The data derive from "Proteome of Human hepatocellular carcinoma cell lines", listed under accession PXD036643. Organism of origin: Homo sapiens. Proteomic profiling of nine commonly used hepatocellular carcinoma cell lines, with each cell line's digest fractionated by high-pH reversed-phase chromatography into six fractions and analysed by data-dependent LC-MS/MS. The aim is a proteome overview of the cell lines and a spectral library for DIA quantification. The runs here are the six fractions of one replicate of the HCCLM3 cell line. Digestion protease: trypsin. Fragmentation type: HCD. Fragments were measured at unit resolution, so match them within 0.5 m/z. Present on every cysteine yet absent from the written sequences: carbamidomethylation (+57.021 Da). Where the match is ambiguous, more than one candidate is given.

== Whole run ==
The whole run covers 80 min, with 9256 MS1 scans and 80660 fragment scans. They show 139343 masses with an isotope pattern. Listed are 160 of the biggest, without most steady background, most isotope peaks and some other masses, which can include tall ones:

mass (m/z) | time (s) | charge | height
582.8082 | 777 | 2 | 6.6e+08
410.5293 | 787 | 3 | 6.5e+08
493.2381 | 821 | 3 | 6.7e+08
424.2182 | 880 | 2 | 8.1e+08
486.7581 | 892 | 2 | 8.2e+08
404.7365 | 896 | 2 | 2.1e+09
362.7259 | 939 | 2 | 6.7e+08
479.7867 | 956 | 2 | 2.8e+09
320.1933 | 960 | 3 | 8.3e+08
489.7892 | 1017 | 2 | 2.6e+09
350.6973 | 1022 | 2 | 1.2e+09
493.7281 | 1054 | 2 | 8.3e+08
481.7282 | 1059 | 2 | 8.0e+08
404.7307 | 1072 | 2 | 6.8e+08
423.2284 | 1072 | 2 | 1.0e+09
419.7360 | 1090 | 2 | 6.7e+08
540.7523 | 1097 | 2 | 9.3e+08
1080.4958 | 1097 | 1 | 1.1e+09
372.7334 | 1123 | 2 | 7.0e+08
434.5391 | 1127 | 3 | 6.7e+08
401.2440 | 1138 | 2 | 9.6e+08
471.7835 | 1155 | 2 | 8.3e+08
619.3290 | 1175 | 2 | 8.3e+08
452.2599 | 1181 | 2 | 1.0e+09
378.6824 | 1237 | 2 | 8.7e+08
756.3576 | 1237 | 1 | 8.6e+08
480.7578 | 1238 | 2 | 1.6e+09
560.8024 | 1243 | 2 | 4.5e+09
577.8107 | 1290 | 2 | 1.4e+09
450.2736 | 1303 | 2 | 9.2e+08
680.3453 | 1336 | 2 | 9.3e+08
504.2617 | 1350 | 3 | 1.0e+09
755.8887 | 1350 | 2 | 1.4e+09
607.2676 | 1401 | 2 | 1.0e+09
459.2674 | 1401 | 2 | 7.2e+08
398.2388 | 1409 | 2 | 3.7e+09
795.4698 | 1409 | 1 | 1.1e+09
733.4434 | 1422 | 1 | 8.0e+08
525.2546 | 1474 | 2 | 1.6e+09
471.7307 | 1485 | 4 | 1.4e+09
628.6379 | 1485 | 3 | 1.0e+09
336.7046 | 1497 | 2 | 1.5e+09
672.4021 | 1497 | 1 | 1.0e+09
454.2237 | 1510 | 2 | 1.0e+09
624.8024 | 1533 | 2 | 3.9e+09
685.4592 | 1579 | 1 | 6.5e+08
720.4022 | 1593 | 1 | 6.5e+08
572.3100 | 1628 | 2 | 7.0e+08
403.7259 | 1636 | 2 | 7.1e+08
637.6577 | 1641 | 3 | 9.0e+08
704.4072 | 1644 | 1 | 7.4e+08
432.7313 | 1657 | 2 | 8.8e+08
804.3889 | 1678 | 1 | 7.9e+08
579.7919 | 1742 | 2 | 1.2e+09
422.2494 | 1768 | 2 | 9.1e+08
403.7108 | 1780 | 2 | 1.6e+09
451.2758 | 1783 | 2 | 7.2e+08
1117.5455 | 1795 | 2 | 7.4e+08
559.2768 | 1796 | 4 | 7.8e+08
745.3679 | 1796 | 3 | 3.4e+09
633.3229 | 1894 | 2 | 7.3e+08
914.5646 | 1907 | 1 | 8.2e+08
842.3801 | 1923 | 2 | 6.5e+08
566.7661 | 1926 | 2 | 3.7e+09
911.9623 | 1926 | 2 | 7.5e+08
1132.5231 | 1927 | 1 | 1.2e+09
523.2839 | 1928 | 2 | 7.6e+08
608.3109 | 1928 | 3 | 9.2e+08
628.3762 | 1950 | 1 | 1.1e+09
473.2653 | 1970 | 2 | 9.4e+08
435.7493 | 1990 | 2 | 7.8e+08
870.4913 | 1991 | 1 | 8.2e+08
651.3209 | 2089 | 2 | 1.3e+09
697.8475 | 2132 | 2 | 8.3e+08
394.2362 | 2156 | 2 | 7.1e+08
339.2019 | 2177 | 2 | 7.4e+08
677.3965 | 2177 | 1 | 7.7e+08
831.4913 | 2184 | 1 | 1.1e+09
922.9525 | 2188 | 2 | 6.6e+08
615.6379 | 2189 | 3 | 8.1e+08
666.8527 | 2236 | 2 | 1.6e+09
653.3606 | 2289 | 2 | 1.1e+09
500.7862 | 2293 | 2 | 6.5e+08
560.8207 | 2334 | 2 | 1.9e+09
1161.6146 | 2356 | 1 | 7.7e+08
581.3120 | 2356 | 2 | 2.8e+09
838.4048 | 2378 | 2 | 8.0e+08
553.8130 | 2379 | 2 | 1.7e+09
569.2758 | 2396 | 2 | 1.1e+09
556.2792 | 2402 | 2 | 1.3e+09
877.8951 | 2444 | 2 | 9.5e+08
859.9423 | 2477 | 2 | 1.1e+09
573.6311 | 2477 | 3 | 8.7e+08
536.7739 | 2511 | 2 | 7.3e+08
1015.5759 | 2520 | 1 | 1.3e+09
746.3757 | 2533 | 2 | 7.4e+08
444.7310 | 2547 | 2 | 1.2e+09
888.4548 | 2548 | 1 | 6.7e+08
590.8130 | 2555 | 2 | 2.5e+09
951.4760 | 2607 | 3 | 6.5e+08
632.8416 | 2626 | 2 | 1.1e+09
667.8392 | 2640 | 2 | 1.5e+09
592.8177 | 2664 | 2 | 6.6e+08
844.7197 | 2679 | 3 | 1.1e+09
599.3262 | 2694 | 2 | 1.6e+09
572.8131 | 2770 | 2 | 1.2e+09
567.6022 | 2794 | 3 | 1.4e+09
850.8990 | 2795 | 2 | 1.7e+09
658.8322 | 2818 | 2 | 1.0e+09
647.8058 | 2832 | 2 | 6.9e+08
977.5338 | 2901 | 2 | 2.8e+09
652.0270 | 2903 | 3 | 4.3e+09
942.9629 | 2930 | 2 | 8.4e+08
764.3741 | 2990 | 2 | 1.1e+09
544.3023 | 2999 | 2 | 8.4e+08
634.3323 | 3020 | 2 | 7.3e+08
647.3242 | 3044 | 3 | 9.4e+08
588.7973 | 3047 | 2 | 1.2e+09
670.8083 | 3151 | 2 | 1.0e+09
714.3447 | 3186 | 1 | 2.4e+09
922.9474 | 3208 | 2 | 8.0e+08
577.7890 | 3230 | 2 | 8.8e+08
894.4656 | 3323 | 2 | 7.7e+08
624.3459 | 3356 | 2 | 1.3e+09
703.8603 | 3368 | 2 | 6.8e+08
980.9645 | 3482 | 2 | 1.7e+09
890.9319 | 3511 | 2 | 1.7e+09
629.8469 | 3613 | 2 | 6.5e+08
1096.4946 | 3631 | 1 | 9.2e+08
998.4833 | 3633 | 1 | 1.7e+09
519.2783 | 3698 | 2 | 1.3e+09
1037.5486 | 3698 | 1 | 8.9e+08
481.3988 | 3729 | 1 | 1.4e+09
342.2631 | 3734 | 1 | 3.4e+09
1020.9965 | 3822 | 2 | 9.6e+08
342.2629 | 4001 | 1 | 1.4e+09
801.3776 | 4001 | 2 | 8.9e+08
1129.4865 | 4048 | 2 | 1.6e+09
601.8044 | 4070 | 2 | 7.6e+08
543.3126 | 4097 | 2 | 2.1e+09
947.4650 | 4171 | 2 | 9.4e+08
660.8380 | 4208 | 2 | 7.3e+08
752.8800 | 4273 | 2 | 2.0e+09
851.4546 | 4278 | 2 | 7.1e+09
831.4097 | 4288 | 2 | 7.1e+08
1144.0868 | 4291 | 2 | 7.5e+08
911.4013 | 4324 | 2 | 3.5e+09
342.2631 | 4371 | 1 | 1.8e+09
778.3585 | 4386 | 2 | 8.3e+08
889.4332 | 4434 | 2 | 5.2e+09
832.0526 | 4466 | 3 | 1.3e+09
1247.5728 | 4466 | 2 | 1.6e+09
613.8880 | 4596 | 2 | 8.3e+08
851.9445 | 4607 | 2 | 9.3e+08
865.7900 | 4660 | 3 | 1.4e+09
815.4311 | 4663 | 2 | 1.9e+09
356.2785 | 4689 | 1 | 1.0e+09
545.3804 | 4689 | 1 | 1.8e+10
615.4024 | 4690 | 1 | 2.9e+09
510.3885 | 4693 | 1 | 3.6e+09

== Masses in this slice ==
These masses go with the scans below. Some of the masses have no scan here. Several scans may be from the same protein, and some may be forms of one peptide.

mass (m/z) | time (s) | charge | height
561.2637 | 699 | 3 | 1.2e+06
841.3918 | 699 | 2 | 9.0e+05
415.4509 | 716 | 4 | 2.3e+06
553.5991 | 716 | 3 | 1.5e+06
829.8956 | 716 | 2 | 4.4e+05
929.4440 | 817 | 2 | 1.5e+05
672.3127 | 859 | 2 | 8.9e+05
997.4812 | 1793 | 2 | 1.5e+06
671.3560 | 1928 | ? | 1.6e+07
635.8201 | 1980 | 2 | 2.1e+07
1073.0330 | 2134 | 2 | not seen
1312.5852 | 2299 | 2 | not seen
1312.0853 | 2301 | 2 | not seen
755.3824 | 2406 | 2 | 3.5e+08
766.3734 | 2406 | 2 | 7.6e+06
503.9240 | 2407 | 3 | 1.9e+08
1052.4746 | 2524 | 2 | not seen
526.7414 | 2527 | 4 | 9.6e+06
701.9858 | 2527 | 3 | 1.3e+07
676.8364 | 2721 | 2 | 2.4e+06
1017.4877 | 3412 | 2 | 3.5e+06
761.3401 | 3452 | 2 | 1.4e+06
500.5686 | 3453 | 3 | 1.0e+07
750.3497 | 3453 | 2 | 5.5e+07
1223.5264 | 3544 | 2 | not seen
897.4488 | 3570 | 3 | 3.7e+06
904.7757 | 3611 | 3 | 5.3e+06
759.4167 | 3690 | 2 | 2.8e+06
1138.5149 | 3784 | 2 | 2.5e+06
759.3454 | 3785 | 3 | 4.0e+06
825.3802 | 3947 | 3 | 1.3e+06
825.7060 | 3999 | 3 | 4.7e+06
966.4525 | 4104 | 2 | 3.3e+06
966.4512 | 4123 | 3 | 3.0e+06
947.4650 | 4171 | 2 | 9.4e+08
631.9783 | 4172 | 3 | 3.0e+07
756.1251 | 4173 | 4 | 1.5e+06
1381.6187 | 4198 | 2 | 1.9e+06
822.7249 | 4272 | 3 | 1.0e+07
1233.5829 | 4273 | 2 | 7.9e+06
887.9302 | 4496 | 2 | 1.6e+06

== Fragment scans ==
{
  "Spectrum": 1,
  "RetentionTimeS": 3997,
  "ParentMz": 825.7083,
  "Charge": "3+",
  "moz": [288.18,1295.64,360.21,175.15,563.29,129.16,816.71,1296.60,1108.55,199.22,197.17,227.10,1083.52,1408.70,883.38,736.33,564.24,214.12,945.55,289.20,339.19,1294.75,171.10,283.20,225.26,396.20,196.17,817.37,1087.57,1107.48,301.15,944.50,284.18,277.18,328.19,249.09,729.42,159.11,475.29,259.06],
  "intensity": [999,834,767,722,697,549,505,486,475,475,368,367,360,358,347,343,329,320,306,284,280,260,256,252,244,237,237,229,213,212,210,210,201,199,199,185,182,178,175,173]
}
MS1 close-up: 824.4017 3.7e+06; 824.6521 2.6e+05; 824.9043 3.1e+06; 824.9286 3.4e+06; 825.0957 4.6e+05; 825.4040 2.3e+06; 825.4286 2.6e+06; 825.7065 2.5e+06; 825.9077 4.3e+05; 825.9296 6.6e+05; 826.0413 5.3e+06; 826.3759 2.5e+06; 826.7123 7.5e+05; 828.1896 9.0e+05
Fragment assignments: {"175.15": "y1", "360.21": "y3", "475.29": "y4", "736.33": "y6", "883.38": "y7", "1083.52": "y9", "1295.64": "y11", "199.22": "b2", "328.19": "b3", "171.10": "a2", "1296.60": "y11 iso1"}
Proposed sequence: TPEFEEFN[+0.9840]GKPDSLFFNDGQR, 0.60; or TPEFEEFNGKPDSLFFNDGQR selected as M+1, 0.05
Protein: Anoctamin-6 (ANO6, Q4KMQ2), if the peptide is right

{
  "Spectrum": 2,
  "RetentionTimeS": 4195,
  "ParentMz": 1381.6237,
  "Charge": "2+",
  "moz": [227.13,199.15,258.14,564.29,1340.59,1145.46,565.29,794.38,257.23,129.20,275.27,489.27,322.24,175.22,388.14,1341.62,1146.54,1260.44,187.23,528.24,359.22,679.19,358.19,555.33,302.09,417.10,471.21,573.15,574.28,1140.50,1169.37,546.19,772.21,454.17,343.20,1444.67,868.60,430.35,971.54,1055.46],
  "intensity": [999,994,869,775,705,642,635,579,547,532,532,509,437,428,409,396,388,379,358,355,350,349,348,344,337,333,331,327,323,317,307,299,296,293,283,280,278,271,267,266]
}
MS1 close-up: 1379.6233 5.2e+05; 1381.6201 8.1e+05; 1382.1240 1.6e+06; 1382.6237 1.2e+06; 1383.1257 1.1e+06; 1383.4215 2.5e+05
Fragment assignments: none made
Proposed sequence: not identified

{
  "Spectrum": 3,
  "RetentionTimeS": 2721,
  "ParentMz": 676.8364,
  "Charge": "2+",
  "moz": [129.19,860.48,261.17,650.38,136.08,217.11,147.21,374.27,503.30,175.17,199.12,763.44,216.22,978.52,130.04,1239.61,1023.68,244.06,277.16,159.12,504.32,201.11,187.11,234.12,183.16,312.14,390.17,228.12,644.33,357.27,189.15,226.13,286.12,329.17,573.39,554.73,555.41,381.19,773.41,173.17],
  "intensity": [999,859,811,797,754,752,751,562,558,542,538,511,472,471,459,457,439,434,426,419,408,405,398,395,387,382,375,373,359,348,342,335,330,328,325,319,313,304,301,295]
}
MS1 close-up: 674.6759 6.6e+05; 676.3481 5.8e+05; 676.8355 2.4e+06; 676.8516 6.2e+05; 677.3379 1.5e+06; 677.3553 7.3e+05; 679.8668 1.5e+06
Fragment assignments: {"147.21": "y1", "261.17": "y2", "374.27": "y3", "503.30": "y4", "650.38": "y5", "763.44": "y6", "978.52": "y8", "159.12": "b2", "129.19": "y1-H2O", "228.12": "b3-H2O"}
Proposed sequence: ASSESQIFELNK, 0.99
Protein: Melanophilin (MLPH, Q9BV36)

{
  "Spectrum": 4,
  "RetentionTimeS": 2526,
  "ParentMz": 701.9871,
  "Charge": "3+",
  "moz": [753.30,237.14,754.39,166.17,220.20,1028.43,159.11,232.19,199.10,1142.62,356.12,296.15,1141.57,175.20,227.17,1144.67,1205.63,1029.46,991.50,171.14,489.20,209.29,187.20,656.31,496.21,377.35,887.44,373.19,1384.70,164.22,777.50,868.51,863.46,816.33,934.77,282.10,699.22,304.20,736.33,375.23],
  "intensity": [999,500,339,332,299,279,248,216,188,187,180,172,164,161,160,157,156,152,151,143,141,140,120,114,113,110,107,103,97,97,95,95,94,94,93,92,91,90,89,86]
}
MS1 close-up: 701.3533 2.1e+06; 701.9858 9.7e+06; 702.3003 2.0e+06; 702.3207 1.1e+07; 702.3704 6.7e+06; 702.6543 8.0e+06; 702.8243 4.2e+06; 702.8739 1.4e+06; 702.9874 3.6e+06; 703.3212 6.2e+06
Fragment assignments: {"175.20": "y1", "496.21": "y4", "656.31": "y5", "753.30": "y6", "377.35": "y6++", "868.51": "y7", "1028.43": "y8", "1141.57": "y9", "1384.70": "y11", "934.77": "y15++", "237.14": "b2", "232.19": "b4++", "777.50": "b7", "736.33": "y6-NH3", "159.11": "immonium W", "754.39": "y6 iso1", "1029.46": "y8 iso1"}
Proposed sequence: VHPEEQGWICDPCHLAR, 0.99
Protein: Melanophilin (MLPH, Q9BV36)

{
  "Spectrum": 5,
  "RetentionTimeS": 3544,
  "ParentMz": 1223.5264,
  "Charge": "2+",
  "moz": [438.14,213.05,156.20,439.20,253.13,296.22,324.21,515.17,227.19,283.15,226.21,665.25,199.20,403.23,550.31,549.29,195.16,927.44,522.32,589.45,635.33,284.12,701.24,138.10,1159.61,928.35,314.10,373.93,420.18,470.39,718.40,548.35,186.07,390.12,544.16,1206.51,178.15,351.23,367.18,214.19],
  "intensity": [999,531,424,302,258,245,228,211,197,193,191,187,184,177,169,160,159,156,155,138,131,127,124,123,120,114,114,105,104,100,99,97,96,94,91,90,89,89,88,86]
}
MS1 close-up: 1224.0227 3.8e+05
Fragment assignments: {"156.20": "y1", "213.05": "y2", "438.14": "y4", "227.19": "b2", "314.10": "b3", "550.31": "b5", "665.25": "b6", "927.44": "b8", "138.10": "y1-H2O", "195.16": "y2-H2O", "420.18": "y4-H2O", "549.29": "y5-NH3", "296.22": "b3-H2O", "199.20": "a2", "522.32": "a5", "439.20": "y4 iso1", "928.35": "b8 iso1"}
Proposed sequence: LLSVHDFDFEGDSDDSTQPQGH, 0.90
Protein: Melanophilin (MLPH, Q9BV36)

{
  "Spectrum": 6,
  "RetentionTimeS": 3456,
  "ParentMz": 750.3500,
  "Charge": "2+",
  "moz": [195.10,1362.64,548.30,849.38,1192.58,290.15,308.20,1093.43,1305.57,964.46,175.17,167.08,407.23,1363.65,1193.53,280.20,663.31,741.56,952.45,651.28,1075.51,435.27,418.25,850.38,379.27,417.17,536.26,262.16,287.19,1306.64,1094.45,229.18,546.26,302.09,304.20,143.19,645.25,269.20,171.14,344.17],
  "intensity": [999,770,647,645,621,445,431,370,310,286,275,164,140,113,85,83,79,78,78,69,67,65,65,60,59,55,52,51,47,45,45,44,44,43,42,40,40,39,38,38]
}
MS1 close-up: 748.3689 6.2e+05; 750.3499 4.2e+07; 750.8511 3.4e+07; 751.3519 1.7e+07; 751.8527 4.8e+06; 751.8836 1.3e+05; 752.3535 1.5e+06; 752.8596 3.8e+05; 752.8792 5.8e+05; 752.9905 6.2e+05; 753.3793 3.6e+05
Fragment assignments: {"175.17": "y1", "304.20": "y2", "435.27": "y3", "548.30": "y4", "663.31": "y5", "849.38": "y6", "964.46": "y7", "1093.43": "y8", "1192.58": "y9", "1305.57": "y10", "1362.64": "y11", "195.10": "b2", "308.20": "b3", "407.23": "b4", "536.26": "b5", "651.28": "b6", "952.45": "b8", "287.19": "y2-NH3", "417.17": "y3-H2O", "418.25": "y3-NH3", "645.25": "y5-H2O", "1075.51": "y8-H2O", "290.15": "b3-H2O", "167.08": "a2", "280.20": "a3", "379.27": "a4", "741.56": "prec-H2O++", "850.38": "y6 iso1", "1094.45": "y8 iso1", "1193.53": "y9 iso1", "1306.64": "y10 iso1", "1363.65": "y11 iso1"}
Proposed sequence: HGIVEDWDLMER, 0.99
Protein: Actin-related protein 3 (ACTR3, P61158)

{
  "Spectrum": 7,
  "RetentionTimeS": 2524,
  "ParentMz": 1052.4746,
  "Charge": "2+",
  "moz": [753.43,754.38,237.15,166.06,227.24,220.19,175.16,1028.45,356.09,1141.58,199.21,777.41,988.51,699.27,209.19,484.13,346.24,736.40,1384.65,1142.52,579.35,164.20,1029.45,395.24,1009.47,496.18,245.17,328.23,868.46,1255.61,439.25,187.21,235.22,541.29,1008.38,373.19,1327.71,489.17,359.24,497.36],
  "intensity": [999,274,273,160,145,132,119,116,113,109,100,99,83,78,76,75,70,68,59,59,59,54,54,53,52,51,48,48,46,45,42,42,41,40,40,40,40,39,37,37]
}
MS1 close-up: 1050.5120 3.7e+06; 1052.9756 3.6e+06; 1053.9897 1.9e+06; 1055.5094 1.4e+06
The same neutral mass as scan 4, at another charge and at about the same time. The peaks in common include scan 4's b7, y1, y4, y6, y7, y8, y9 and y11.
Fragment assignments: {"175.16": "y1", "359.24": "y3", "496.18": "y4", "753.43": "y6", "868.46": "y7", "1028.45": "y8", "1141.58": "y9", "1327.71": "y10", "1384.65": "y11", "237.15": "b2", "777.41": "b7", "736.40": "y6-NH3", "220.19": "b2-NH3", "209.19": "a2", "754.38": "y6 iso1", "1029.45": "y8 iso1", "1142.52": "y9 iso1"}
Proposed sequence: VHPEEQGWICDPCHLAR, 0.99
Protein: Melanophilin (MLPH, Q9BV36)

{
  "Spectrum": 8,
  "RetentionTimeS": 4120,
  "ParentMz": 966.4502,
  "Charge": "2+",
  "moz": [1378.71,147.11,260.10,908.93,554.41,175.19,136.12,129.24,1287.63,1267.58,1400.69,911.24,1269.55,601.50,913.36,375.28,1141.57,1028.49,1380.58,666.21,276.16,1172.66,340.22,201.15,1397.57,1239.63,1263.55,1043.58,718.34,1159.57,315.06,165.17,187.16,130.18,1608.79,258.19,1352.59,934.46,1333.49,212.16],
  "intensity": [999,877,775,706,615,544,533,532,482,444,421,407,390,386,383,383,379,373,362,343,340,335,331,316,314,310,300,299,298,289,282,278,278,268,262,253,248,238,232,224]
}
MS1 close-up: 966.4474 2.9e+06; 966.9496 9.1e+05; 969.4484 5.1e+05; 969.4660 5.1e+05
Fragment assignments: {"147.11": "y1", "260.10": "y2", "375.28": "y3", "601.50": "y5", "1287.63": "y10", "1400.69": "y11", "276.16": "b2", "911.24": "b7", "258.19": "b2-H2O", "136.12": "immonium Y"}
Proposed sequence: M[+15.9949]QQQLDEYQELLDIK with a sodium ion in place of a proton (+21.982 Da) (unlocalised), 0.90
Protein: Prelamin-A/C (LMNA, P02545)

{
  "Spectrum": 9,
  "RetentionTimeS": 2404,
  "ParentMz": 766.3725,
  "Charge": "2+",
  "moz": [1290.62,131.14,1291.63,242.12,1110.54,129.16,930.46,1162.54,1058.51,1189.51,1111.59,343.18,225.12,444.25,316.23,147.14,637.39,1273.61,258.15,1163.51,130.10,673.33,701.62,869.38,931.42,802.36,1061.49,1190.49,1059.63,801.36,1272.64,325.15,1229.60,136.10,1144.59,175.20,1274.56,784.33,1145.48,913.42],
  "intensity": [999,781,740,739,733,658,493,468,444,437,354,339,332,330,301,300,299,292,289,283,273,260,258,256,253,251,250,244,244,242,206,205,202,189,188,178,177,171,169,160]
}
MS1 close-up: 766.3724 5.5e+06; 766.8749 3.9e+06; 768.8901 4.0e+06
Fragment assignments: {"147.14": "y1", "801.36": "y6", "930.46": "y7", "1058.51": "y8", "1189.51": "y9", "1290.62": "y10", "242.12": "b2", "343.18": "b3", "1110.54": "b9", "129.16": "y1-H2O", "258.15": "y2-NH3", "784.33": "y6-NH3", "913.42": "y7-NH3", "1272.64": "y10-H2O", "1273.61": "y10-NH3", "225.12": "b2-NH3", "325.15": "b3-H2O", "1229.60": "a10", "931.42": "y7 iso1", "1059.63": "y8 iso1", "1111.59": "b9 iso1", "1190.49": "y9 iso1", "1274.56": "y10-NH3 iso1", "1291.63": "y10 iso1"}
Proposed sequence: LQTMKEELDFQK, carrying a sodium ion in place of a proton (+21.982 Da) at an undetermined site, 0.90
Protein: Prelamin-A/C (LMNA, P02545)

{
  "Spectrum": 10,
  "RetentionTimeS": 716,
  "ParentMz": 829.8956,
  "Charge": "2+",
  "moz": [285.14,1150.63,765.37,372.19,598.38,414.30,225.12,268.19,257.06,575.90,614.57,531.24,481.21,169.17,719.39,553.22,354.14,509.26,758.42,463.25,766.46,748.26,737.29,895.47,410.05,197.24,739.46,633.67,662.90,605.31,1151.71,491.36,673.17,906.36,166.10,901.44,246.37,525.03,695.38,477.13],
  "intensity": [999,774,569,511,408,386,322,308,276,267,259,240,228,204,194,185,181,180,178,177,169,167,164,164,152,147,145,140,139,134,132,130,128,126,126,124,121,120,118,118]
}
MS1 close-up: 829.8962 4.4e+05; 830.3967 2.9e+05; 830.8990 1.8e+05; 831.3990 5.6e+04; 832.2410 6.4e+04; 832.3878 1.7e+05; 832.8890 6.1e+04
Fragment assignments: {"414.30": "y4", "598.38": "y6", "758.42": "y7", "895.47": "y8", "1150.63": "y11", "575.90": "y11++", "285.14": "b2", "372.19": "b3", "509.26": "b4", "901.44": "b8", "531.24": "b9++", "354.14": "b3-H2O", "491.36": "b4-H2O", "257.06": "a2", "481.21": "a4", "1151.71": "y11 iso1"}
Proposed sequence: FHSHPGTHCPSPAVK, 0.99
Protein: GTPase Era, mitochondrial (ERAL1, O75616)

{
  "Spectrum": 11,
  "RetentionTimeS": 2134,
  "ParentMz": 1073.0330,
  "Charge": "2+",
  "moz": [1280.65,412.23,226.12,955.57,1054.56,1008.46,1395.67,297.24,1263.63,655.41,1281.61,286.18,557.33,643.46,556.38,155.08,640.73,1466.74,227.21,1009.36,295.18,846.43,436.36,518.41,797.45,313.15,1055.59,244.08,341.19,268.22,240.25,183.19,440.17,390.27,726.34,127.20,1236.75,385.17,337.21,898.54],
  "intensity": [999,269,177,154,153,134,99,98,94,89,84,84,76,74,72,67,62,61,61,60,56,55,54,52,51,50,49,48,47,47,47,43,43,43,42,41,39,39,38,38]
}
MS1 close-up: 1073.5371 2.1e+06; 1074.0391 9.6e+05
Fragment assignments: {"390.27": "y3", "518.41": "y4", "655.41": "y5", "726.34": "y6", "797.45": "y7", "898.54": "y8", "955.57": "y9", "1054.56": "y10", "1280.65": "y12", "1395.67": "y13", "1466.74": "y14", "846.43": "y16++", "244.08": "b3", "341.19": "b4", "1263.63": "y12-NH3", "226.12": "b3-H2O", "436.36": "b5-H2O", "313.15": "a4", "1055.59": "y10 iso1", "1281.61": "y12 iso1"}
Proposed sequence: SVGPLPQADPEVGTAAHQTNR, 0.99
Protein: Melanophilin (MLPH, Q9BV36)

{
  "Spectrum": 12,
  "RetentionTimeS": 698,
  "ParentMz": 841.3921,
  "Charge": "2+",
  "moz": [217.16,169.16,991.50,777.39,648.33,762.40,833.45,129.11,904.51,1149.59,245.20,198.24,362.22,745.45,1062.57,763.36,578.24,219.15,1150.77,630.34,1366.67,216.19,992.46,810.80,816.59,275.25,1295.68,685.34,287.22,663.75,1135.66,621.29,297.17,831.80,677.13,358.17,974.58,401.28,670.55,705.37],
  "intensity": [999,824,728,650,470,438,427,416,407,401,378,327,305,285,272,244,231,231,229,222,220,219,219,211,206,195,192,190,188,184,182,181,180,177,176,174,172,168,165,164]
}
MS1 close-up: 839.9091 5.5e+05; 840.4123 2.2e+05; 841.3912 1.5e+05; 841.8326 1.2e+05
Fragment assignments: {"275.25": "y2", "362.22": "y3", "648.33": "y6", "762.40": "y7", "833.45": "y8", "904.51": "y9", "991.50": "y10", "1062.57": "y11", "1149.59": "y12", "245.20": "b2", "129.11": "y1-H2O", "630.34": "y6-H2O", "745.45": "y7-NH3", "974.58": "y10-NH3", "401.28": "b4-H2O", "217.16": "a2", "763.36": "y7 iso1", "992.46": "y10 iso1", "1150.77": "y12 iso1"}
Proposed sequence: IMSSNSASAANGNDSKK, 0.99
Protein: Polypyrimidine tract-binding protein 1 (PTBP1, P26599)

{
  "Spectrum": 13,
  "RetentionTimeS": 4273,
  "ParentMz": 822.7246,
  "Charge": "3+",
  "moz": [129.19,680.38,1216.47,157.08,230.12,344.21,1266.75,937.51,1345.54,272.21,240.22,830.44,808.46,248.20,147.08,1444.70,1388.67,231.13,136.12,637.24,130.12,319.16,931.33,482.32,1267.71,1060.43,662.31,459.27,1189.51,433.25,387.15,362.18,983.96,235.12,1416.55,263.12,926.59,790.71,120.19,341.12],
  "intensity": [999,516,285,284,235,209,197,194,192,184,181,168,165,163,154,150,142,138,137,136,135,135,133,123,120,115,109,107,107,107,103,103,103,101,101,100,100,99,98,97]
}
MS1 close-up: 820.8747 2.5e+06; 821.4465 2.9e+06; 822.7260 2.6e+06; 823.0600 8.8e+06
Fragment assignments: {"147.08": "y1", "248.20": "y2", "319.16": "y3", "482.32": "y4", "680.38": "y6", "808.46": "y7", "937.51": "y8", "637.24": "y11++", "1444.70": "y13", "926.59": "y16++", "157.08": "b2", "272.21": "b3", "387.15": "b4", "1345.54": "b12", "1416.55": "b13", "230.12": "y2-H2O", "662.31": "y6-H2O", "129.19": "a2 or y1-H2O", "983.96": "y17++ or b18-H2O++", "120.19": "immonium F", "136.12": "immonium Y"}
Proposed sequence: GVDDLDFFIGDEAIEKPTYATK, carrying a sodium ion in place of a proton (+21.982 Da) at an undetermined site, 0.90
Protein: Actin-related protein 3 (ACTR3, P61158)

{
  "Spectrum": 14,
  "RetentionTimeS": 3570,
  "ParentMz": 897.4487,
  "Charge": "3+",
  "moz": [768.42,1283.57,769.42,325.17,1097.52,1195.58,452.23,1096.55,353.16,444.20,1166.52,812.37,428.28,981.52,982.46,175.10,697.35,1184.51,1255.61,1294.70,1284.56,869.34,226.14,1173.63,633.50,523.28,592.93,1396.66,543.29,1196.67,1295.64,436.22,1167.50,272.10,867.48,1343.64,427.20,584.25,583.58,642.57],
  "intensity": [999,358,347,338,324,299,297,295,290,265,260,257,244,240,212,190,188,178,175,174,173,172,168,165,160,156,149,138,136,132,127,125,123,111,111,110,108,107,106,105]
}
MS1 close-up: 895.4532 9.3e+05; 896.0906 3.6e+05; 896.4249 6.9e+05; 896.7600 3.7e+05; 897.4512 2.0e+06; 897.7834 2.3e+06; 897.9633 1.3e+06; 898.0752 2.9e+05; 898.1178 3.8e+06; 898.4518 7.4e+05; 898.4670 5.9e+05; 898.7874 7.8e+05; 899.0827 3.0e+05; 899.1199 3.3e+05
Fragment assignments: {"175.10": "y1", "444.20": "y4", "543.29": "y5", "768.42": "y7", "867.48": "y8", "981.52": "y9", "1096.55": "y10", "1195.58": "y11", "1294.70": "y12", "697.35": "b6", "812.37": "b7", "869.34": "b8", "1184.51": "b11", "592.93": "b11++", "1283.57": "b12", "642.57": "b12++", "1396.66": "b13", "427.20": "y4-NH3", "1166.52": "b11-H2O", "633.50": "b12-H2O++", "272.10": "b2 or y2-H2O", "1097.52": "b10 or y21++", "769.42": "y7 iso1", "1196.67": "y11 iso1", "1284.56": "b12 iso1", "1295.64": "y12 iso1"}
Proposed sequence: DRPQEADGIDSVIVVDNVPQVGPDR, 0.99
Protein: Eukaryotic translation initiation factor 3 subunit B (EIF3B, P55884)

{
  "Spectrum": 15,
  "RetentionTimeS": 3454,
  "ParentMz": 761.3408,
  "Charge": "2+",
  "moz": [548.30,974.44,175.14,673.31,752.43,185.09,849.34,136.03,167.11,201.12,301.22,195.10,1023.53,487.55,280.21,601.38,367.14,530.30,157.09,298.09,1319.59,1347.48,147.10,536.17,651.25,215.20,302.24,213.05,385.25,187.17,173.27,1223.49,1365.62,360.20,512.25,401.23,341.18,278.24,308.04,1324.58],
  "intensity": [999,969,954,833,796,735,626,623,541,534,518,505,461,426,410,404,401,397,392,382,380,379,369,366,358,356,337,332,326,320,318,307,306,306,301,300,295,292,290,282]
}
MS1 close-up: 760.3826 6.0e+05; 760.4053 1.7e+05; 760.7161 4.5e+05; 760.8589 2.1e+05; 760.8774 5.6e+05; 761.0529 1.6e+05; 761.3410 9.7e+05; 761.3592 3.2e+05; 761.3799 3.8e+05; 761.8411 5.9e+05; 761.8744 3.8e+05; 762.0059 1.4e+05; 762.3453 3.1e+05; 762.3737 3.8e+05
Fragment assignments: {"175.14": "y1", "548.30": "y4", "849.34": "y6", "195.10": "b2", "308.04": "b3", "673.31": "b6", "974.44": "b8", "1347.48": "b11", "157.09": "y1-H2O", "167.11": "a2", "280.21": "a3", "530.30": "a5 or y4-H2O", "752.43": "prec-H2O++"}
Proposed sequence: HGIVEDWDLMER and a sodium ion in place of a proton (+21.982 Da), position not fixed by the fragments, 0.40
Protein: Actin-related protein 3 (ACTR3, P61158), if the peptide is right

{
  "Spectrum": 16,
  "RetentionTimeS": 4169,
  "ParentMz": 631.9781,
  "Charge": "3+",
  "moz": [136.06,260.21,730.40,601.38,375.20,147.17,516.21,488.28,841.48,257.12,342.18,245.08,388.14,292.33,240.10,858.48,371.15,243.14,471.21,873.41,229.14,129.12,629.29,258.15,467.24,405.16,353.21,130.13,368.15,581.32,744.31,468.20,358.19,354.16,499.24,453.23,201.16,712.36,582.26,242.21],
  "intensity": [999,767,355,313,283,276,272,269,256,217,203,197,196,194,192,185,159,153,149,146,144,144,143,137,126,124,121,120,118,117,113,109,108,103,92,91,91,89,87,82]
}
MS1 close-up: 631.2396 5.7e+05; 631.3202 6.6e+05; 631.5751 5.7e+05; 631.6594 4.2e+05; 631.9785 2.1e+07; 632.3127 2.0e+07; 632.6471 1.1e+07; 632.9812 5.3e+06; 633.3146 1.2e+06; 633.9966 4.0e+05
Relative to scan 8, this peptide measures about 37.97 Da lighter. Shared peaks include scan 8's y1, y2, y3 and y5. Moved by the same mass: scan 8's b7 to 873.41.
Fragment assignments: {"147.17": "y1", "260.21": "y2", "375.20": "y3", "488.28": "y4", "601.38": "y5", "730.40": "y6", "858.48": "y7", "388.14": "b3", "516.21": "b4", "629.29": "b5", "744.31": "b6", "873.41": "b7", "129.12": "y1-H2O", "242.21": "y2-H2O", "358.19": "y3-NH3", "712.36": "y6-H2O", "841.48": "y7-NH3", "371.15": "b3-NH3", "243.14": "y2-NH3 or b2-NH3", "136.06": "immonium Y"}
Proposed sequence: MQQQLDEYQELLDIK, 0.99
Protein: Prelamin-A/C (LMNA, P02545)

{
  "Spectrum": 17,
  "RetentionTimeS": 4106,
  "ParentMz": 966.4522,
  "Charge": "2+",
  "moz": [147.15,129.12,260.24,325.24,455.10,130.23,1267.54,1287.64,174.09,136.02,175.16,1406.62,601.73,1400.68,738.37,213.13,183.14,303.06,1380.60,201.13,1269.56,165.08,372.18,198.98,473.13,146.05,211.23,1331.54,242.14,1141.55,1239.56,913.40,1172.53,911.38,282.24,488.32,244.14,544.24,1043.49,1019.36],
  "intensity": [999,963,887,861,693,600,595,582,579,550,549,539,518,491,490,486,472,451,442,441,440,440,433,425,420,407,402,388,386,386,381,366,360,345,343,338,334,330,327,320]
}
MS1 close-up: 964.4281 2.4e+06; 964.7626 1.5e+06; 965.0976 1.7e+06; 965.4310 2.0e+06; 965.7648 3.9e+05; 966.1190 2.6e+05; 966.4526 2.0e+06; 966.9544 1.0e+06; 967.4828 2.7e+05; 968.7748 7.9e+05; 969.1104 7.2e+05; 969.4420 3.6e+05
Same precursor as scan 8 and at about the same time. The peaks in common include that scan's b7, y1, y2, y10 and y11.
Fragment assignments: {"147.15": "y1", "260.24": "y2", "488.32": "y4", "1287.64": "y10", "1400.68": "y11", "911.38": "b7", "1331.54": "b10", "129.12": "y1-H2O", "242.14": "y2-H2O", "136.02": "immonium Y"}
Proposed sequence: M[+15.9949]QQQLDEYQELLDIK with a sodium ion in place of a proton (+21.982 Da); the site is not settled, 0.90
Protein: Prelamin-A/C (LMNA, P02545)

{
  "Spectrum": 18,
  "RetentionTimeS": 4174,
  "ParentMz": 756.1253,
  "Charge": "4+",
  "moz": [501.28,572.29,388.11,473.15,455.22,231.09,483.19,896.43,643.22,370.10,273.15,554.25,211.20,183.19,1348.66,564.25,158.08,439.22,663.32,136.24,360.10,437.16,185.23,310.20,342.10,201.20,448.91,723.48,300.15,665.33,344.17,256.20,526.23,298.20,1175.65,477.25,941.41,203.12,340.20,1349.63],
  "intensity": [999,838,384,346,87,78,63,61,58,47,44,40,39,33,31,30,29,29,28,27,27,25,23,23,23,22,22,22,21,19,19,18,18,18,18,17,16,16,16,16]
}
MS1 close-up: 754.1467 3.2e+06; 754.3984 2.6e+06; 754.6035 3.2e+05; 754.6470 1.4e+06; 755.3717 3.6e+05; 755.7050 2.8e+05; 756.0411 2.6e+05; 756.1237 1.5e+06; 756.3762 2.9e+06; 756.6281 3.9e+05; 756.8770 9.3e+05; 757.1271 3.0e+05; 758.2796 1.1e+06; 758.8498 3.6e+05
Fragment assignments: none made
Proposed sequence: no peptide assigned

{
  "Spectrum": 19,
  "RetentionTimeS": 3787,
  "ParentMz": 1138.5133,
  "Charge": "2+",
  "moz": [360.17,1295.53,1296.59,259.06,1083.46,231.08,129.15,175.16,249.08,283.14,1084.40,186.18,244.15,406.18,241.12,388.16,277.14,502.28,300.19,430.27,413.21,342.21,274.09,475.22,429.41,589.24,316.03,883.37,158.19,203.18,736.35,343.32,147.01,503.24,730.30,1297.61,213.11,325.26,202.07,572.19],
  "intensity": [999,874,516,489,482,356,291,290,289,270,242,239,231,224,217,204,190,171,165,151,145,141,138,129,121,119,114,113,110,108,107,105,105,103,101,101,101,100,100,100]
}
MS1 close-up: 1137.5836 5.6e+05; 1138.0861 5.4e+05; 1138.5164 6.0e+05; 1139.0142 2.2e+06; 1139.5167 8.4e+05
Fragment assignments: {"175.16": "y1", "360.17": "y3", "475.22": "y4", "589.24": "y5", "736.35": "y6", "883.37": "y7", "1083.46": "y9", "1295.53": "y11", "277.14": "b2", "406.18": "b3", "342.21": "y3-H2O", "572.19": "y5-NH3", "259.06": "b2-H2O", "388.16": "b3-H2O", "249.08": "a2", "1084.40": "y9 iso1", "1296.59": "y11 iso1"}
Proposed sequence: EFEEFNGKPDSLFFNDGQR, 0.99
Protein: Anoctamin-6 (ANO6, Q4KMQ2)

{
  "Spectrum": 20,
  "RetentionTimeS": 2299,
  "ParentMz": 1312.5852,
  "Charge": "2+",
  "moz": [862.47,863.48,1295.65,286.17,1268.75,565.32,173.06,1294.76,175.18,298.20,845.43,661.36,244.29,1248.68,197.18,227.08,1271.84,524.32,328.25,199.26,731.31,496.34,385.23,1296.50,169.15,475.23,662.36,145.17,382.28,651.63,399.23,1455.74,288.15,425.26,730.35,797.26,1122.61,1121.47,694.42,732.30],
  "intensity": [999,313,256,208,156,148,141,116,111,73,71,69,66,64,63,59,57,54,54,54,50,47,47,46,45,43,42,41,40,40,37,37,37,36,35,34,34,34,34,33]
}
Fragment assignments: {"175.18": "y1", "288.15": "y2", "565.32": "y4", "694.42": "y5", "862.47": "y7", "1121.47": "y10", "1295.65": "y12", "1455.74": "y13", "173.06": "b2", "286.17": "b3", "399.23": "b4", "385.23": "y3-NH3", "845.43": "y7-NH3", "382.28": "b4-NH3", "496.34": "b5-NH3", "145.17": "a2", "730.35": "a8", "863.48": "y7 iso1", "1296.50": "y12 iso1"}
Proposed sequence: TALINSTGEGSHCSSSGDPAEYNLR selected as M+1, 0.98
Protein: a variant or close relative of Prelamin-A/C (LMNA, P02545)

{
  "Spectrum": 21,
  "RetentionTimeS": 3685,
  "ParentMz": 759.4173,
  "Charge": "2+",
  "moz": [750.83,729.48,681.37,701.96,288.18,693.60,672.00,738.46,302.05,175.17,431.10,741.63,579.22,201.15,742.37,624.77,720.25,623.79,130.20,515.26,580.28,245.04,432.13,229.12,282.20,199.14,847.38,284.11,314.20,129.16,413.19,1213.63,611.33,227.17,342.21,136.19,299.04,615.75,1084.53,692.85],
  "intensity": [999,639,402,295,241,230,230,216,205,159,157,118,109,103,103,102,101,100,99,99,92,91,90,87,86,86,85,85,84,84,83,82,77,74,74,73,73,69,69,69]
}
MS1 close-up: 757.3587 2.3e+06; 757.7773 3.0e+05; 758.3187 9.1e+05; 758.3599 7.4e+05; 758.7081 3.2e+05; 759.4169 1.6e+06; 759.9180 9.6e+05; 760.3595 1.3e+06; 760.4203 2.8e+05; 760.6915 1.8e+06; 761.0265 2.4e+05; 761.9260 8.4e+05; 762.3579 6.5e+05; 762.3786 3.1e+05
Fragment assignments: {"175.17": "y1", "288.18": "y2", "681.37": "y5", "701.96": "y11++", "229.12": "b2", "342.21": "b3", "611.33": "b5", "615.75": "b10++", "692.85": "y11-H2O++", "1084.53": "b9-NH3", "1213.63": "b10-NH3", "201.15": "a2", "314.20": "a3", "750.83": "prec-H2O++"}
Proposed sequence: DILLRPELEELR, carrying a sodium ion in place of a proton (+21.982 Da) at an undetermined site, 0.90
Protein: NADH-cytochrome b5 reductase 3 (CYB5R3, P00387)

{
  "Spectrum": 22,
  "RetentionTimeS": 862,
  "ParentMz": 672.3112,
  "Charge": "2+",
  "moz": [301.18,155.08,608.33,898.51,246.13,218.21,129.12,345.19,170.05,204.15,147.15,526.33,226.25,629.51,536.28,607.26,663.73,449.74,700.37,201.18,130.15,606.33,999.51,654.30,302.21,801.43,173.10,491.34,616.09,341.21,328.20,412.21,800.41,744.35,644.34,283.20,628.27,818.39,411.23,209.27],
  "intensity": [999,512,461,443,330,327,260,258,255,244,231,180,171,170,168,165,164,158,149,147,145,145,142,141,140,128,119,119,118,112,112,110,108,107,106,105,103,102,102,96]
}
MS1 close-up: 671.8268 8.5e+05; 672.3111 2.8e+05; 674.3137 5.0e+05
Fragment assignments: {"147.15": "y1", "536.28": "y4", "607.26": "y5", "744.35": "y6", "801.43": "y7", "898.51": "y8", "449.74": "y8++", "999.51": "y9", "246.13": "b2", "345.19": "b3", "129.12": "y1-H2O", "328.20": "b3-NH3", "526.33": "b5-NH3", "218.21": "a2"}
Proposed sequence: NMVTPGHACTQK, 0.99
Protein: Fructose-bisphosphate aldolase A (ALDOA, P04075)

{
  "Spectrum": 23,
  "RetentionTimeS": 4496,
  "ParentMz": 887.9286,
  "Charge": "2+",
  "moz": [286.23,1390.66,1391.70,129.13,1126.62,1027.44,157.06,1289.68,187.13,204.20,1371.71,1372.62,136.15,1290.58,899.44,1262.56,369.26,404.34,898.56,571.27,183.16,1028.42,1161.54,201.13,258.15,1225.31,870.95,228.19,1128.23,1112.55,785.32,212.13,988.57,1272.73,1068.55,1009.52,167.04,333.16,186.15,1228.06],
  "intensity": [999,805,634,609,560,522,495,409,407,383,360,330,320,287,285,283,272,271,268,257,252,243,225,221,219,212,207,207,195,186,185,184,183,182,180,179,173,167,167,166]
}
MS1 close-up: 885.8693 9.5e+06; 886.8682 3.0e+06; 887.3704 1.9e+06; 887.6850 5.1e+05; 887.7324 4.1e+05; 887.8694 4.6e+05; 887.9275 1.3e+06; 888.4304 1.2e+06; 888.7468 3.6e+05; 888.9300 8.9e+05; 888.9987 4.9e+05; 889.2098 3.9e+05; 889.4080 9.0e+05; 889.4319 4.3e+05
Fragment assignments: {"204.20": "y2", "333.16": "y3", "404.34": "y4", "785.32": "y7", "898.56": "y8", "1027.44": "y9", "1126.62": "y10", "1289.68": "y11", "1390.66": "y12", "157.06": "b2", "286.23": "b3", "1371.71": "b12", "186.15": "y2-H2O", "187.13": "y2-NH3", "1009.52": "y9-H2O", "1272.73": "y11-NH3", "129.13": "a2", "258.15": "a3", "136.15": "immonium Y", "1028.42": "y9 iso1", "1290.58": "y11 iso1", "1372.62": "b12 iso1", "1391.70": "y12 iso1"}
Proposed sequence: VGEVTYVELLMDAEGK, carrying a sodium ion in place of a proton (+21.982 Da) at an undetermined site, 0.90
Protein: Heterogeneous nuclear ribonucleoprotein M (HNRNPM, P52272)

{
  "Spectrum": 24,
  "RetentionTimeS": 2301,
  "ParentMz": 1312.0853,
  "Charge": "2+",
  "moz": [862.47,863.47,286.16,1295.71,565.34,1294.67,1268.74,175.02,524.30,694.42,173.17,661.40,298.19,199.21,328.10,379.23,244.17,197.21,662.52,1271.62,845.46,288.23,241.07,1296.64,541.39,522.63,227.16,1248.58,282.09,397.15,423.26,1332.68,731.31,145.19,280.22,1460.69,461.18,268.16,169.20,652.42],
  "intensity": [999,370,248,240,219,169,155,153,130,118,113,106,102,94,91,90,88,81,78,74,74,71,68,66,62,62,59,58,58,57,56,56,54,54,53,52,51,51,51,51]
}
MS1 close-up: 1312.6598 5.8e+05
Fragment assignments: {"175.02": "y1", "288.23": "y2", "565.34": "y4", "694.42": "y5", "862.47": "y7", "1295.71": "y12", "173.17": "b2", "286.16": "b3", "845.46": "y7-NH3", "268.16": "b3-H2O", "145.19": "a2", "863.47": "y7 iso1", "1296.64": "y12 iso1"}
Proposed sequence: TALINSTGEGSHCSSSGDPAEYNLR, 0.90
Protein: a variant or close relative of Prelamin-A/C (LMNA, P02545)

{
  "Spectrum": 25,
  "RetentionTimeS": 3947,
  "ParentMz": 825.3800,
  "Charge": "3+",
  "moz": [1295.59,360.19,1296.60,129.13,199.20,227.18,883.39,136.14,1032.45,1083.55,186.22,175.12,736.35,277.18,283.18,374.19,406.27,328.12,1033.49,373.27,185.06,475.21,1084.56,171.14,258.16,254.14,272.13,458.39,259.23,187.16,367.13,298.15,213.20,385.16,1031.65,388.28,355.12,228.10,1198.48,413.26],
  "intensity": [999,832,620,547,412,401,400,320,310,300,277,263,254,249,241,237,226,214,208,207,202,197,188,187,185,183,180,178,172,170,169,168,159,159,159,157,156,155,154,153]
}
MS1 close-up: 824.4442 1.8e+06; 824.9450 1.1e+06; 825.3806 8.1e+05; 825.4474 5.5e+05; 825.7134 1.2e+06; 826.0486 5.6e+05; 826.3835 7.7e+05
Compared with scan 19, this peptide measures about 198.11 Da heavier. Recurring here: scan 19's y1, y3, y6, y7, y9 and y11.
Fragment assignments: {"175.12": "y1", "360.19": "y3", "736.35": "y6", "883.39": "y7", "1083.55": "y9", "1198.48": "y10", "1295.59": "y11", "199.20": "b2", "328.12": "b3", "367.13": "b6++", "171.14": "a2", "475.21": "y4 or b4", "1084.56": "y9 iso1", "1296.60": "y11 iso1"}
Proposed sequence: TPEFEEFNGKPDSLFFNDGQR, 0.99
Protein: Anoctamin-6 (ANO6, Q4KMQ2)

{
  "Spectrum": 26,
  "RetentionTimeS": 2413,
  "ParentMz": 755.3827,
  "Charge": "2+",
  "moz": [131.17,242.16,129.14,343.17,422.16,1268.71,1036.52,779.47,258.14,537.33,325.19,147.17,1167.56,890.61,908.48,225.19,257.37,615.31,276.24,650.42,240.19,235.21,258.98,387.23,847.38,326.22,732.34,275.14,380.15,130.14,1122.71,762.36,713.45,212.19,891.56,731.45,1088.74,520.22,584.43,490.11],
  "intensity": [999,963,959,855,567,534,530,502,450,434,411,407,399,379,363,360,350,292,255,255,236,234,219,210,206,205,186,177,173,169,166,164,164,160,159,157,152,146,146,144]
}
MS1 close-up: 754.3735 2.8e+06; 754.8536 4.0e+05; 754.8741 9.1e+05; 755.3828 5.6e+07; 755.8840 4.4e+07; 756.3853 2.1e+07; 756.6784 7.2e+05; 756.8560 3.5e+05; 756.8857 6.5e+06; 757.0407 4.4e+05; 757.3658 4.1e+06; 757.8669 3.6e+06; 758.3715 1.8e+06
Against scan 9, the neutral mass is about 21.98 Da lighter. Shared peaks include scan 9's b2, b3 and y1. Shifted by that mass: scan 9's y6 to 779.47, y7 to 908.48, y8 to 1036.52, y9 to 1167.56, y10 to 1268.71.
Fragment assignments: {"147.17": "y1", "275.14": "y2", "422.16": "y3", "537.33": "y4", "650.42": "y5", "779.47": "y6", "908.48": "y7", "1036.52": "y8", "1167.56": "y9", "1268.71": "y10", "242.16": "b2", "343.17": "b3", "731.45": "b6", "129.14": "y1-H2O", "258.14": "y2-NH3", "520.22": "y4-NH3", "762.36": "y6-NH3", "225.19": "b2-NH3", "325.19": "b3-H2O", "713.45": "b6-H2O", "584.43": "b5-H2O or y9++"}
Proposed sequence: LQTMKEELDFQK, 0.99
Protein: Prelamin-A/C (LMNA, P02545)

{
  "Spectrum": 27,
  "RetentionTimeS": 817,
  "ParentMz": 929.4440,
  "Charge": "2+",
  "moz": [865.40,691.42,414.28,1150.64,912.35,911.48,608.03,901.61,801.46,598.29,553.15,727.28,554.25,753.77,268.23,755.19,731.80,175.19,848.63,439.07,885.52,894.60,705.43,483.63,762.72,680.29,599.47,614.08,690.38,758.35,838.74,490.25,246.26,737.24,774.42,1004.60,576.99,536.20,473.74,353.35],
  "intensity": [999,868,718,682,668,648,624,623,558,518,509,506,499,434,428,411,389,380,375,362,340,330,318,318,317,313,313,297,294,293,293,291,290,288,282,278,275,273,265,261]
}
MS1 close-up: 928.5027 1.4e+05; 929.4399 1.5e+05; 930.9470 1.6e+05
Relative to scan 10, this peptide measures about 199.10 Da heavier. Recurring here: that scan's y4, y6, y7 and y11.
Fragment assignments: {"246.26": "y2", "414.28": "y4", "598.29": "y6", "758.35": "y7", "1150.64": "y11", "865.40": "y16++", "690.38": "b6-H2O"}
Proposed sequence: QAFHSHPGTHCPSPAVK, 0.90
Protein: GTPase Era, mitochondrial (ERAL1, O75616)

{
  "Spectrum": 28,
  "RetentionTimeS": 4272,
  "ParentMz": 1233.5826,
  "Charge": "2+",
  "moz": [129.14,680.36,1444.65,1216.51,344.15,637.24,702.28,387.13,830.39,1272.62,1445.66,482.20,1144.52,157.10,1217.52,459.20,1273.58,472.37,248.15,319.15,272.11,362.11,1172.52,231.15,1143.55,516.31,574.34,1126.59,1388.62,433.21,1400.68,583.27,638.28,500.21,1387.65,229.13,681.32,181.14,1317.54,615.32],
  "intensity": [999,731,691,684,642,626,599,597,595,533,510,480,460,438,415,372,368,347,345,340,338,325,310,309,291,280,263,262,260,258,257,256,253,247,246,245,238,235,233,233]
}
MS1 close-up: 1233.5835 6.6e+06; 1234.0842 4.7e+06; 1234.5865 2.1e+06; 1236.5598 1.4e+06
The same neutral mass as scan 13, in a different charge state and at about the same time. A modification may sit on another residue here, which would move the fragments between the two sites. The peaks in common include scan 13's b3, b4, y2, y3, y4, y6, y11++ and y13.
Fragment assignments: {"248.15": "y2", "319.15": "y3", "482.20": "y4", "583.27": "y5", "680.36": "y6", "1143.55": "y10", "1272.62": "y11", "637.24": "y11++", "1387.65": "y12", "1444.65": "y13", "157.10": "b2", "272.11": "b3", "387.13": "b4", "500.21": "b5", "615.32": "b6", "231.15": "y2-NH3", "1126.59": "y10-NH3", "129.14": "a2 or y1-H2O", "681.32": "y6 iso1", "1273.58": "y11 iso1", "1388.62": "y12 iso1", "1445.66": "y13 iso1"}
Proposed sequence: GVDDLDFFIGDEAIEKPTYATK, carrying a sodium ion in place of a proton (+21.982 Da) at an undetermined site, 0.90
Protein: Actin-related protein 3 (ACTR3, P61158)

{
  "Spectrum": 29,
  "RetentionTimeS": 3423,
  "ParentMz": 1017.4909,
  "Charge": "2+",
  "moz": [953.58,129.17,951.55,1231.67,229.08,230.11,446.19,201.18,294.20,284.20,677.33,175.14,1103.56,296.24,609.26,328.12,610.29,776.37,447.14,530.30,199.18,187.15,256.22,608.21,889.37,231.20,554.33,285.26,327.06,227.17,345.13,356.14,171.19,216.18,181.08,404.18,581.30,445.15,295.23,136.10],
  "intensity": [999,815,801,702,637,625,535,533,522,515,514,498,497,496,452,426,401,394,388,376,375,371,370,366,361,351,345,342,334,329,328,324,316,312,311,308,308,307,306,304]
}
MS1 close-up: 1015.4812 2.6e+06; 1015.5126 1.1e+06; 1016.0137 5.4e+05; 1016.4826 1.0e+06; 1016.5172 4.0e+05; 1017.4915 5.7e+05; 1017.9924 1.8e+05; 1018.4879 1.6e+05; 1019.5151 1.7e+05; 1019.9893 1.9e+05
Fragment assignments: {"175.14": "y1", "404.18": "y3", "677.33": "y5", "776.37": "y6", "889.37": "y7", "1103.56": "y9", "1231.67": "y10", "328.12": "b3-H2O", "446.19": "a4"}
Proposed sequence: EESQSEIKDVLVWSNDR, 0.90
Protein: Liprin-alpha-1 (PPFIA1, Q13136)

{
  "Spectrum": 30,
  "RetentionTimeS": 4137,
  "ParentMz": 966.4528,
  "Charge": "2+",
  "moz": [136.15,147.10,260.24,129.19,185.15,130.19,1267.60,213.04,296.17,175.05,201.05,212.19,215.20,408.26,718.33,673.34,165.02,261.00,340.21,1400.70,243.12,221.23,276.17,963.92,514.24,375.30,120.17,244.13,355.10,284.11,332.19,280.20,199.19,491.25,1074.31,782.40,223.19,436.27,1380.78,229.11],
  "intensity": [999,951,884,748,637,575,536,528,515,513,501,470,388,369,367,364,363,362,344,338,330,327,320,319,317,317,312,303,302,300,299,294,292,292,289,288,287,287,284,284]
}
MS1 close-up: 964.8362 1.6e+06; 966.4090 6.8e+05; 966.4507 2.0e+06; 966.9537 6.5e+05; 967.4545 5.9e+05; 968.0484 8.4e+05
Fragment assignments: {"147.10": "y1", "260.24": "y2", "375.30": "y3", "1400.70": "y11", "276.17": "b2", "1074.31": "b8", "129.19": "y1-H2O", "514.24": "b4-H2O", "120.17": "a1", "136.15": "immonium Y"}
Proposed sequence: M[+15.9949]QQQLDEYQELLDIK plus a sodium ion in place of a proton (+21.982 Da), site not determined, 0.40
Protein: Prelamin-A/C (LMNA, P02545), if the peptide is right

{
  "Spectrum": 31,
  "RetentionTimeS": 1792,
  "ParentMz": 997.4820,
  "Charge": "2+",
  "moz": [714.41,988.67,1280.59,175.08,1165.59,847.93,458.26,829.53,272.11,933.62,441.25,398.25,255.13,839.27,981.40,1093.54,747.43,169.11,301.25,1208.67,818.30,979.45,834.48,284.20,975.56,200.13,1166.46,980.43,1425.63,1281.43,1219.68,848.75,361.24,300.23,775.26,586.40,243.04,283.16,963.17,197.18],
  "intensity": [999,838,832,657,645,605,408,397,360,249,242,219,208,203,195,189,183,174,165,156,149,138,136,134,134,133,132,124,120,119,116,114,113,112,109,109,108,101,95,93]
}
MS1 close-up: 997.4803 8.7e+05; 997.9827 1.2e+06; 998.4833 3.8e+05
Fragment assignments: {"175.08": "y1", "361.24": "y3", "458.26": "y4", "586.40": "y5", "714.41": "y6", "829.53": "y7", "1219.68": "y11", "847.93": "y15++", "300.23": "b2", "775.26": "b6", "1165.59": "b10", "1280.59": "b11", "441.25": "y4-NH3", "283.16": "b2-NH3", "272.11": "a2", "747.43": "a6", "834.48": "a7", "988.67": "prec-H2O++", "1166.46": "b10 iso1", "1281.43": "b11 iso1"}
Proposed sequence: WLPVQESSTDDKKPGER plus a sodium ion in place of a proton (+21.982 Da), site not determined, 0.90
Protein: Signal peptidase complex subunit 1 (SPCS1, Q9Y6A9)

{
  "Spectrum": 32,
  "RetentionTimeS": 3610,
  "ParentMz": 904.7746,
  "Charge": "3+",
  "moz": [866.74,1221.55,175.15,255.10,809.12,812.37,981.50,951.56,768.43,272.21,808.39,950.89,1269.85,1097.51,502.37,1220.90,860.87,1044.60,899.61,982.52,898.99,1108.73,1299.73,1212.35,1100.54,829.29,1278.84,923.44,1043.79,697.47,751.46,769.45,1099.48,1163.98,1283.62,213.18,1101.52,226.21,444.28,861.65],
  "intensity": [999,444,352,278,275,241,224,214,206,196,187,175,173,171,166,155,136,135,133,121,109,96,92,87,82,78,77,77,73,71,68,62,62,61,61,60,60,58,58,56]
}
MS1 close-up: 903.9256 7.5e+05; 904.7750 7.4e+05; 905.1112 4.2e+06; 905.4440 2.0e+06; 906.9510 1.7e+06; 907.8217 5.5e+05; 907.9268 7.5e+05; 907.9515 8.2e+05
Compared with scan 14, the neutral mass is about 21.98 Da heavier. Recurring here: that scan's b6, b7, b12, y1, y4, y7 and y9.
Fragment assignments: {"175.15": "y1", "444.28": "y4", "768.43": "y7", "981.50": "y9", "808.39": "y15++", "950.89": "y18++", "1108.73": "y21++", "1221.55": "y23++", "697.47": "b6", "812.37": "b7", "1097.51": "b10", "1283.62": "b12", "923.44": "b17++", "1269.85": "b24++", "751.46": "y7-NH3", "1100.54": "y10-H2O", "1099.48": "y21-H2O++", "255.10": "b2-NH3", "272.21": "b2 or y5++", "866.74": "b16++ or y24+++", "1212.35": "b23++ or y23-H2O++", "898.99": "prec-H2O+++", "769.45": "y7 iso1"}
Proposed sequence: DRPQEADGIDSVIVVDNVPQVGPDR with a sodium ion in place of a proton (+21.982 Da); the site is not settled, 0.90
Protein: Eukaryotic translation initiation factor 3 subunit B (EIF3B, P55884)

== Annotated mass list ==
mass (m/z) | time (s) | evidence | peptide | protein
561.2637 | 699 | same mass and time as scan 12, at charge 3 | IMSSNSASAANGNDSKK | PTBP1
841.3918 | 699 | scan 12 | IMSSNSASAANGNDSKK | PTBP1
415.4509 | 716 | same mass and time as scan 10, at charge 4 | FHSHPGTHCPSPAVK | ERAL1
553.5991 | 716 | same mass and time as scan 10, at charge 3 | FHSHPGTHCPSPAVK | ERAL1
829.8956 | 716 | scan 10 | FHSHPGTHCPSPAVK | ERAL1
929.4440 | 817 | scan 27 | QAFHSHPGTHCPSPAVK | ERAL1
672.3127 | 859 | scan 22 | NMVTPGHACTQK | ALDOA
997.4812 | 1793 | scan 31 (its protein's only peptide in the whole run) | WLPVQESSTDDKKPGER + a sodium ion in place of a proton (+21.982 Da) (site open) | SPCS1 (rests on one peptide)
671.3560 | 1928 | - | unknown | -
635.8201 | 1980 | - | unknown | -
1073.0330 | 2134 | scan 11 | SVGPLPQADPEVGTAAHQTNR | MLPH
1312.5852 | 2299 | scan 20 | TALINSTGEGSHCSSSGDPAEYNLR selected as M+1 | a variant or close relative of LMNA
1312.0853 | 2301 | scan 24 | TALINSTGEGSHCSSSGDPAEYNLR | a variant or close relative of LMNA
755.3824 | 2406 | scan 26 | LQTMKEELDFQK | LMNA
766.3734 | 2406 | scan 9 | LQTMKEELDFQK and a sodium ion in place of a proton (+21.982 Da), position not fixed by the fragments | LMNA
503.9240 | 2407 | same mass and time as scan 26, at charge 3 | LQTMKEELDFQK | LMNA
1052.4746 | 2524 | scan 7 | VHPEEQGWICDPCHLAR | MLPH
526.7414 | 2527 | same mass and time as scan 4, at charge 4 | VHPEEQGWICDPCHLAR | MLPH
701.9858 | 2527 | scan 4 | VHPEEQGWICDPCHLAR | MLPH
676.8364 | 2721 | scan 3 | ASSESQIFELNK | MLPH
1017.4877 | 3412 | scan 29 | EESQSEIKDVLVWSNDR | PPFIA1
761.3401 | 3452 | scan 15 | HGIVEDWDLMER + a sodium ion in place of a proton (+21.982 Da) (site open) (only a guess) | ACTR3, if the peptide is right
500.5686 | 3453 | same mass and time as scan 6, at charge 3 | HGIVEDWDLMER | ACTR3
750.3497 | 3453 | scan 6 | HGIVEDWDLMER | ACTR3
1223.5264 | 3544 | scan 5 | LLSVHDFDFEGDSDDSTQPQGH | MLPH
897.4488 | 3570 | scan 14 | DRPQEADGIDSVIVVDNVPQVGPDR | EIF3B
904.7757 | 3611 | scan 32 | DRPQEADGIDSVIVVDNVPQVGPDR with a sodium ion in place of a proton (+21.982 Da) (unlocalised) | EIF3B
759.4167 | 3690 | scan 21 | DILLRPELEELR with a sodium ion in place of a proton (+21.982 Da); the site is not settled | CYB5R3
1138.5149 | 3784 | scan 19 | EFEEFNGKPDSLFFNDGQR | ANO6
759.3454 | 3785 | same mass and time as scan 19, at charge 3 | EFEEFNGKPDSLFFNDGQR | ANO6
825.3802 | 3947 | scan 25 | TPEFEEFNGKPDSLFFNDGQR | ANO6
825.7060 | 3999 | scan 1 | TPEFEEFN[+0.9840]GKPDSLFFNDGQR (uncertain) | ANO6, if the peptide is right
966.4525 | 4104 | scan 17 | M[+15.9949]QQQLDEYQELLDIK, carrying a sodium ion in place of a proton (+21.982 Da) at an undetermined site | LMNA
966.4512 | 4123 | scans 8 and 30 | M[+15.9949]QQQLDEYQELLDIK plus a sodium ion in place of a proton (+21.982 Da), site not determined | LMNA
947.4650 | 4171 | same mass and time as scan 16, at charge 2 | MQQQLDEYQELLDIK | LMNA
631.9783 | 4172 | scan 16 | MQQQLDEYQELLDIK | LMNA
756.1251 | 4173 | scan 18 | unknown | -
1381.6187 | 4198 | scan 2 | unknown | -
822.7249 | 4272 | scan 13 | GVDDLDFFIGDEAIEKPTYATK + a sodium ion in place of a proton (+21.982 Da) (site open) | ACTR3
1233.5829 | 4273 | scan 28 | GVDDLDFFIGDEAIEKPTYATK + a sodium ion in place of a proton (+21.982 Da) (site open) | ACTR3
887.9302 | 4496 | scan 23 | VGEVTYVELLMDAEGK with a sodium ion in place of a proton (+21.982 Da) (unlocalised) | HNRNPM

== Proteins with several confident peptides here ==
- Scans 3, 4, 5, 7 and 11: 4 peptides of Melanophilin (MLPH, Q9BV36). These scans cover residues 95-111, 189-210, 335-346 and 420-440 of its 600 residues.
- Scans 6, 13 and 28: 2 peptides of Actin-related protein 3 (ACTR3, P61158). These scans cover residues 54-75 and 80-91 of its 418 residues. Scan 15 may belong here too.
- Scans 8, 9, 16, 17, 20, 24 and 26: 3 peptides of Prelamin-A/C (LMNA, P02545) or of its close relatives. Scan 30 may belong here too.
- Scans 10 and 27: 2 peptides of GTPase Era, mitochondrial (ERAL1, O75616). These scans cover residues 268-284 of its 437 residues.
- Scans 19 and 25: 2 peptides of Anoctamin-6 (ANO6, Q4KMQ2). These scans cover residues 47-67 of its 910 residues. Scan 1 may belong here too.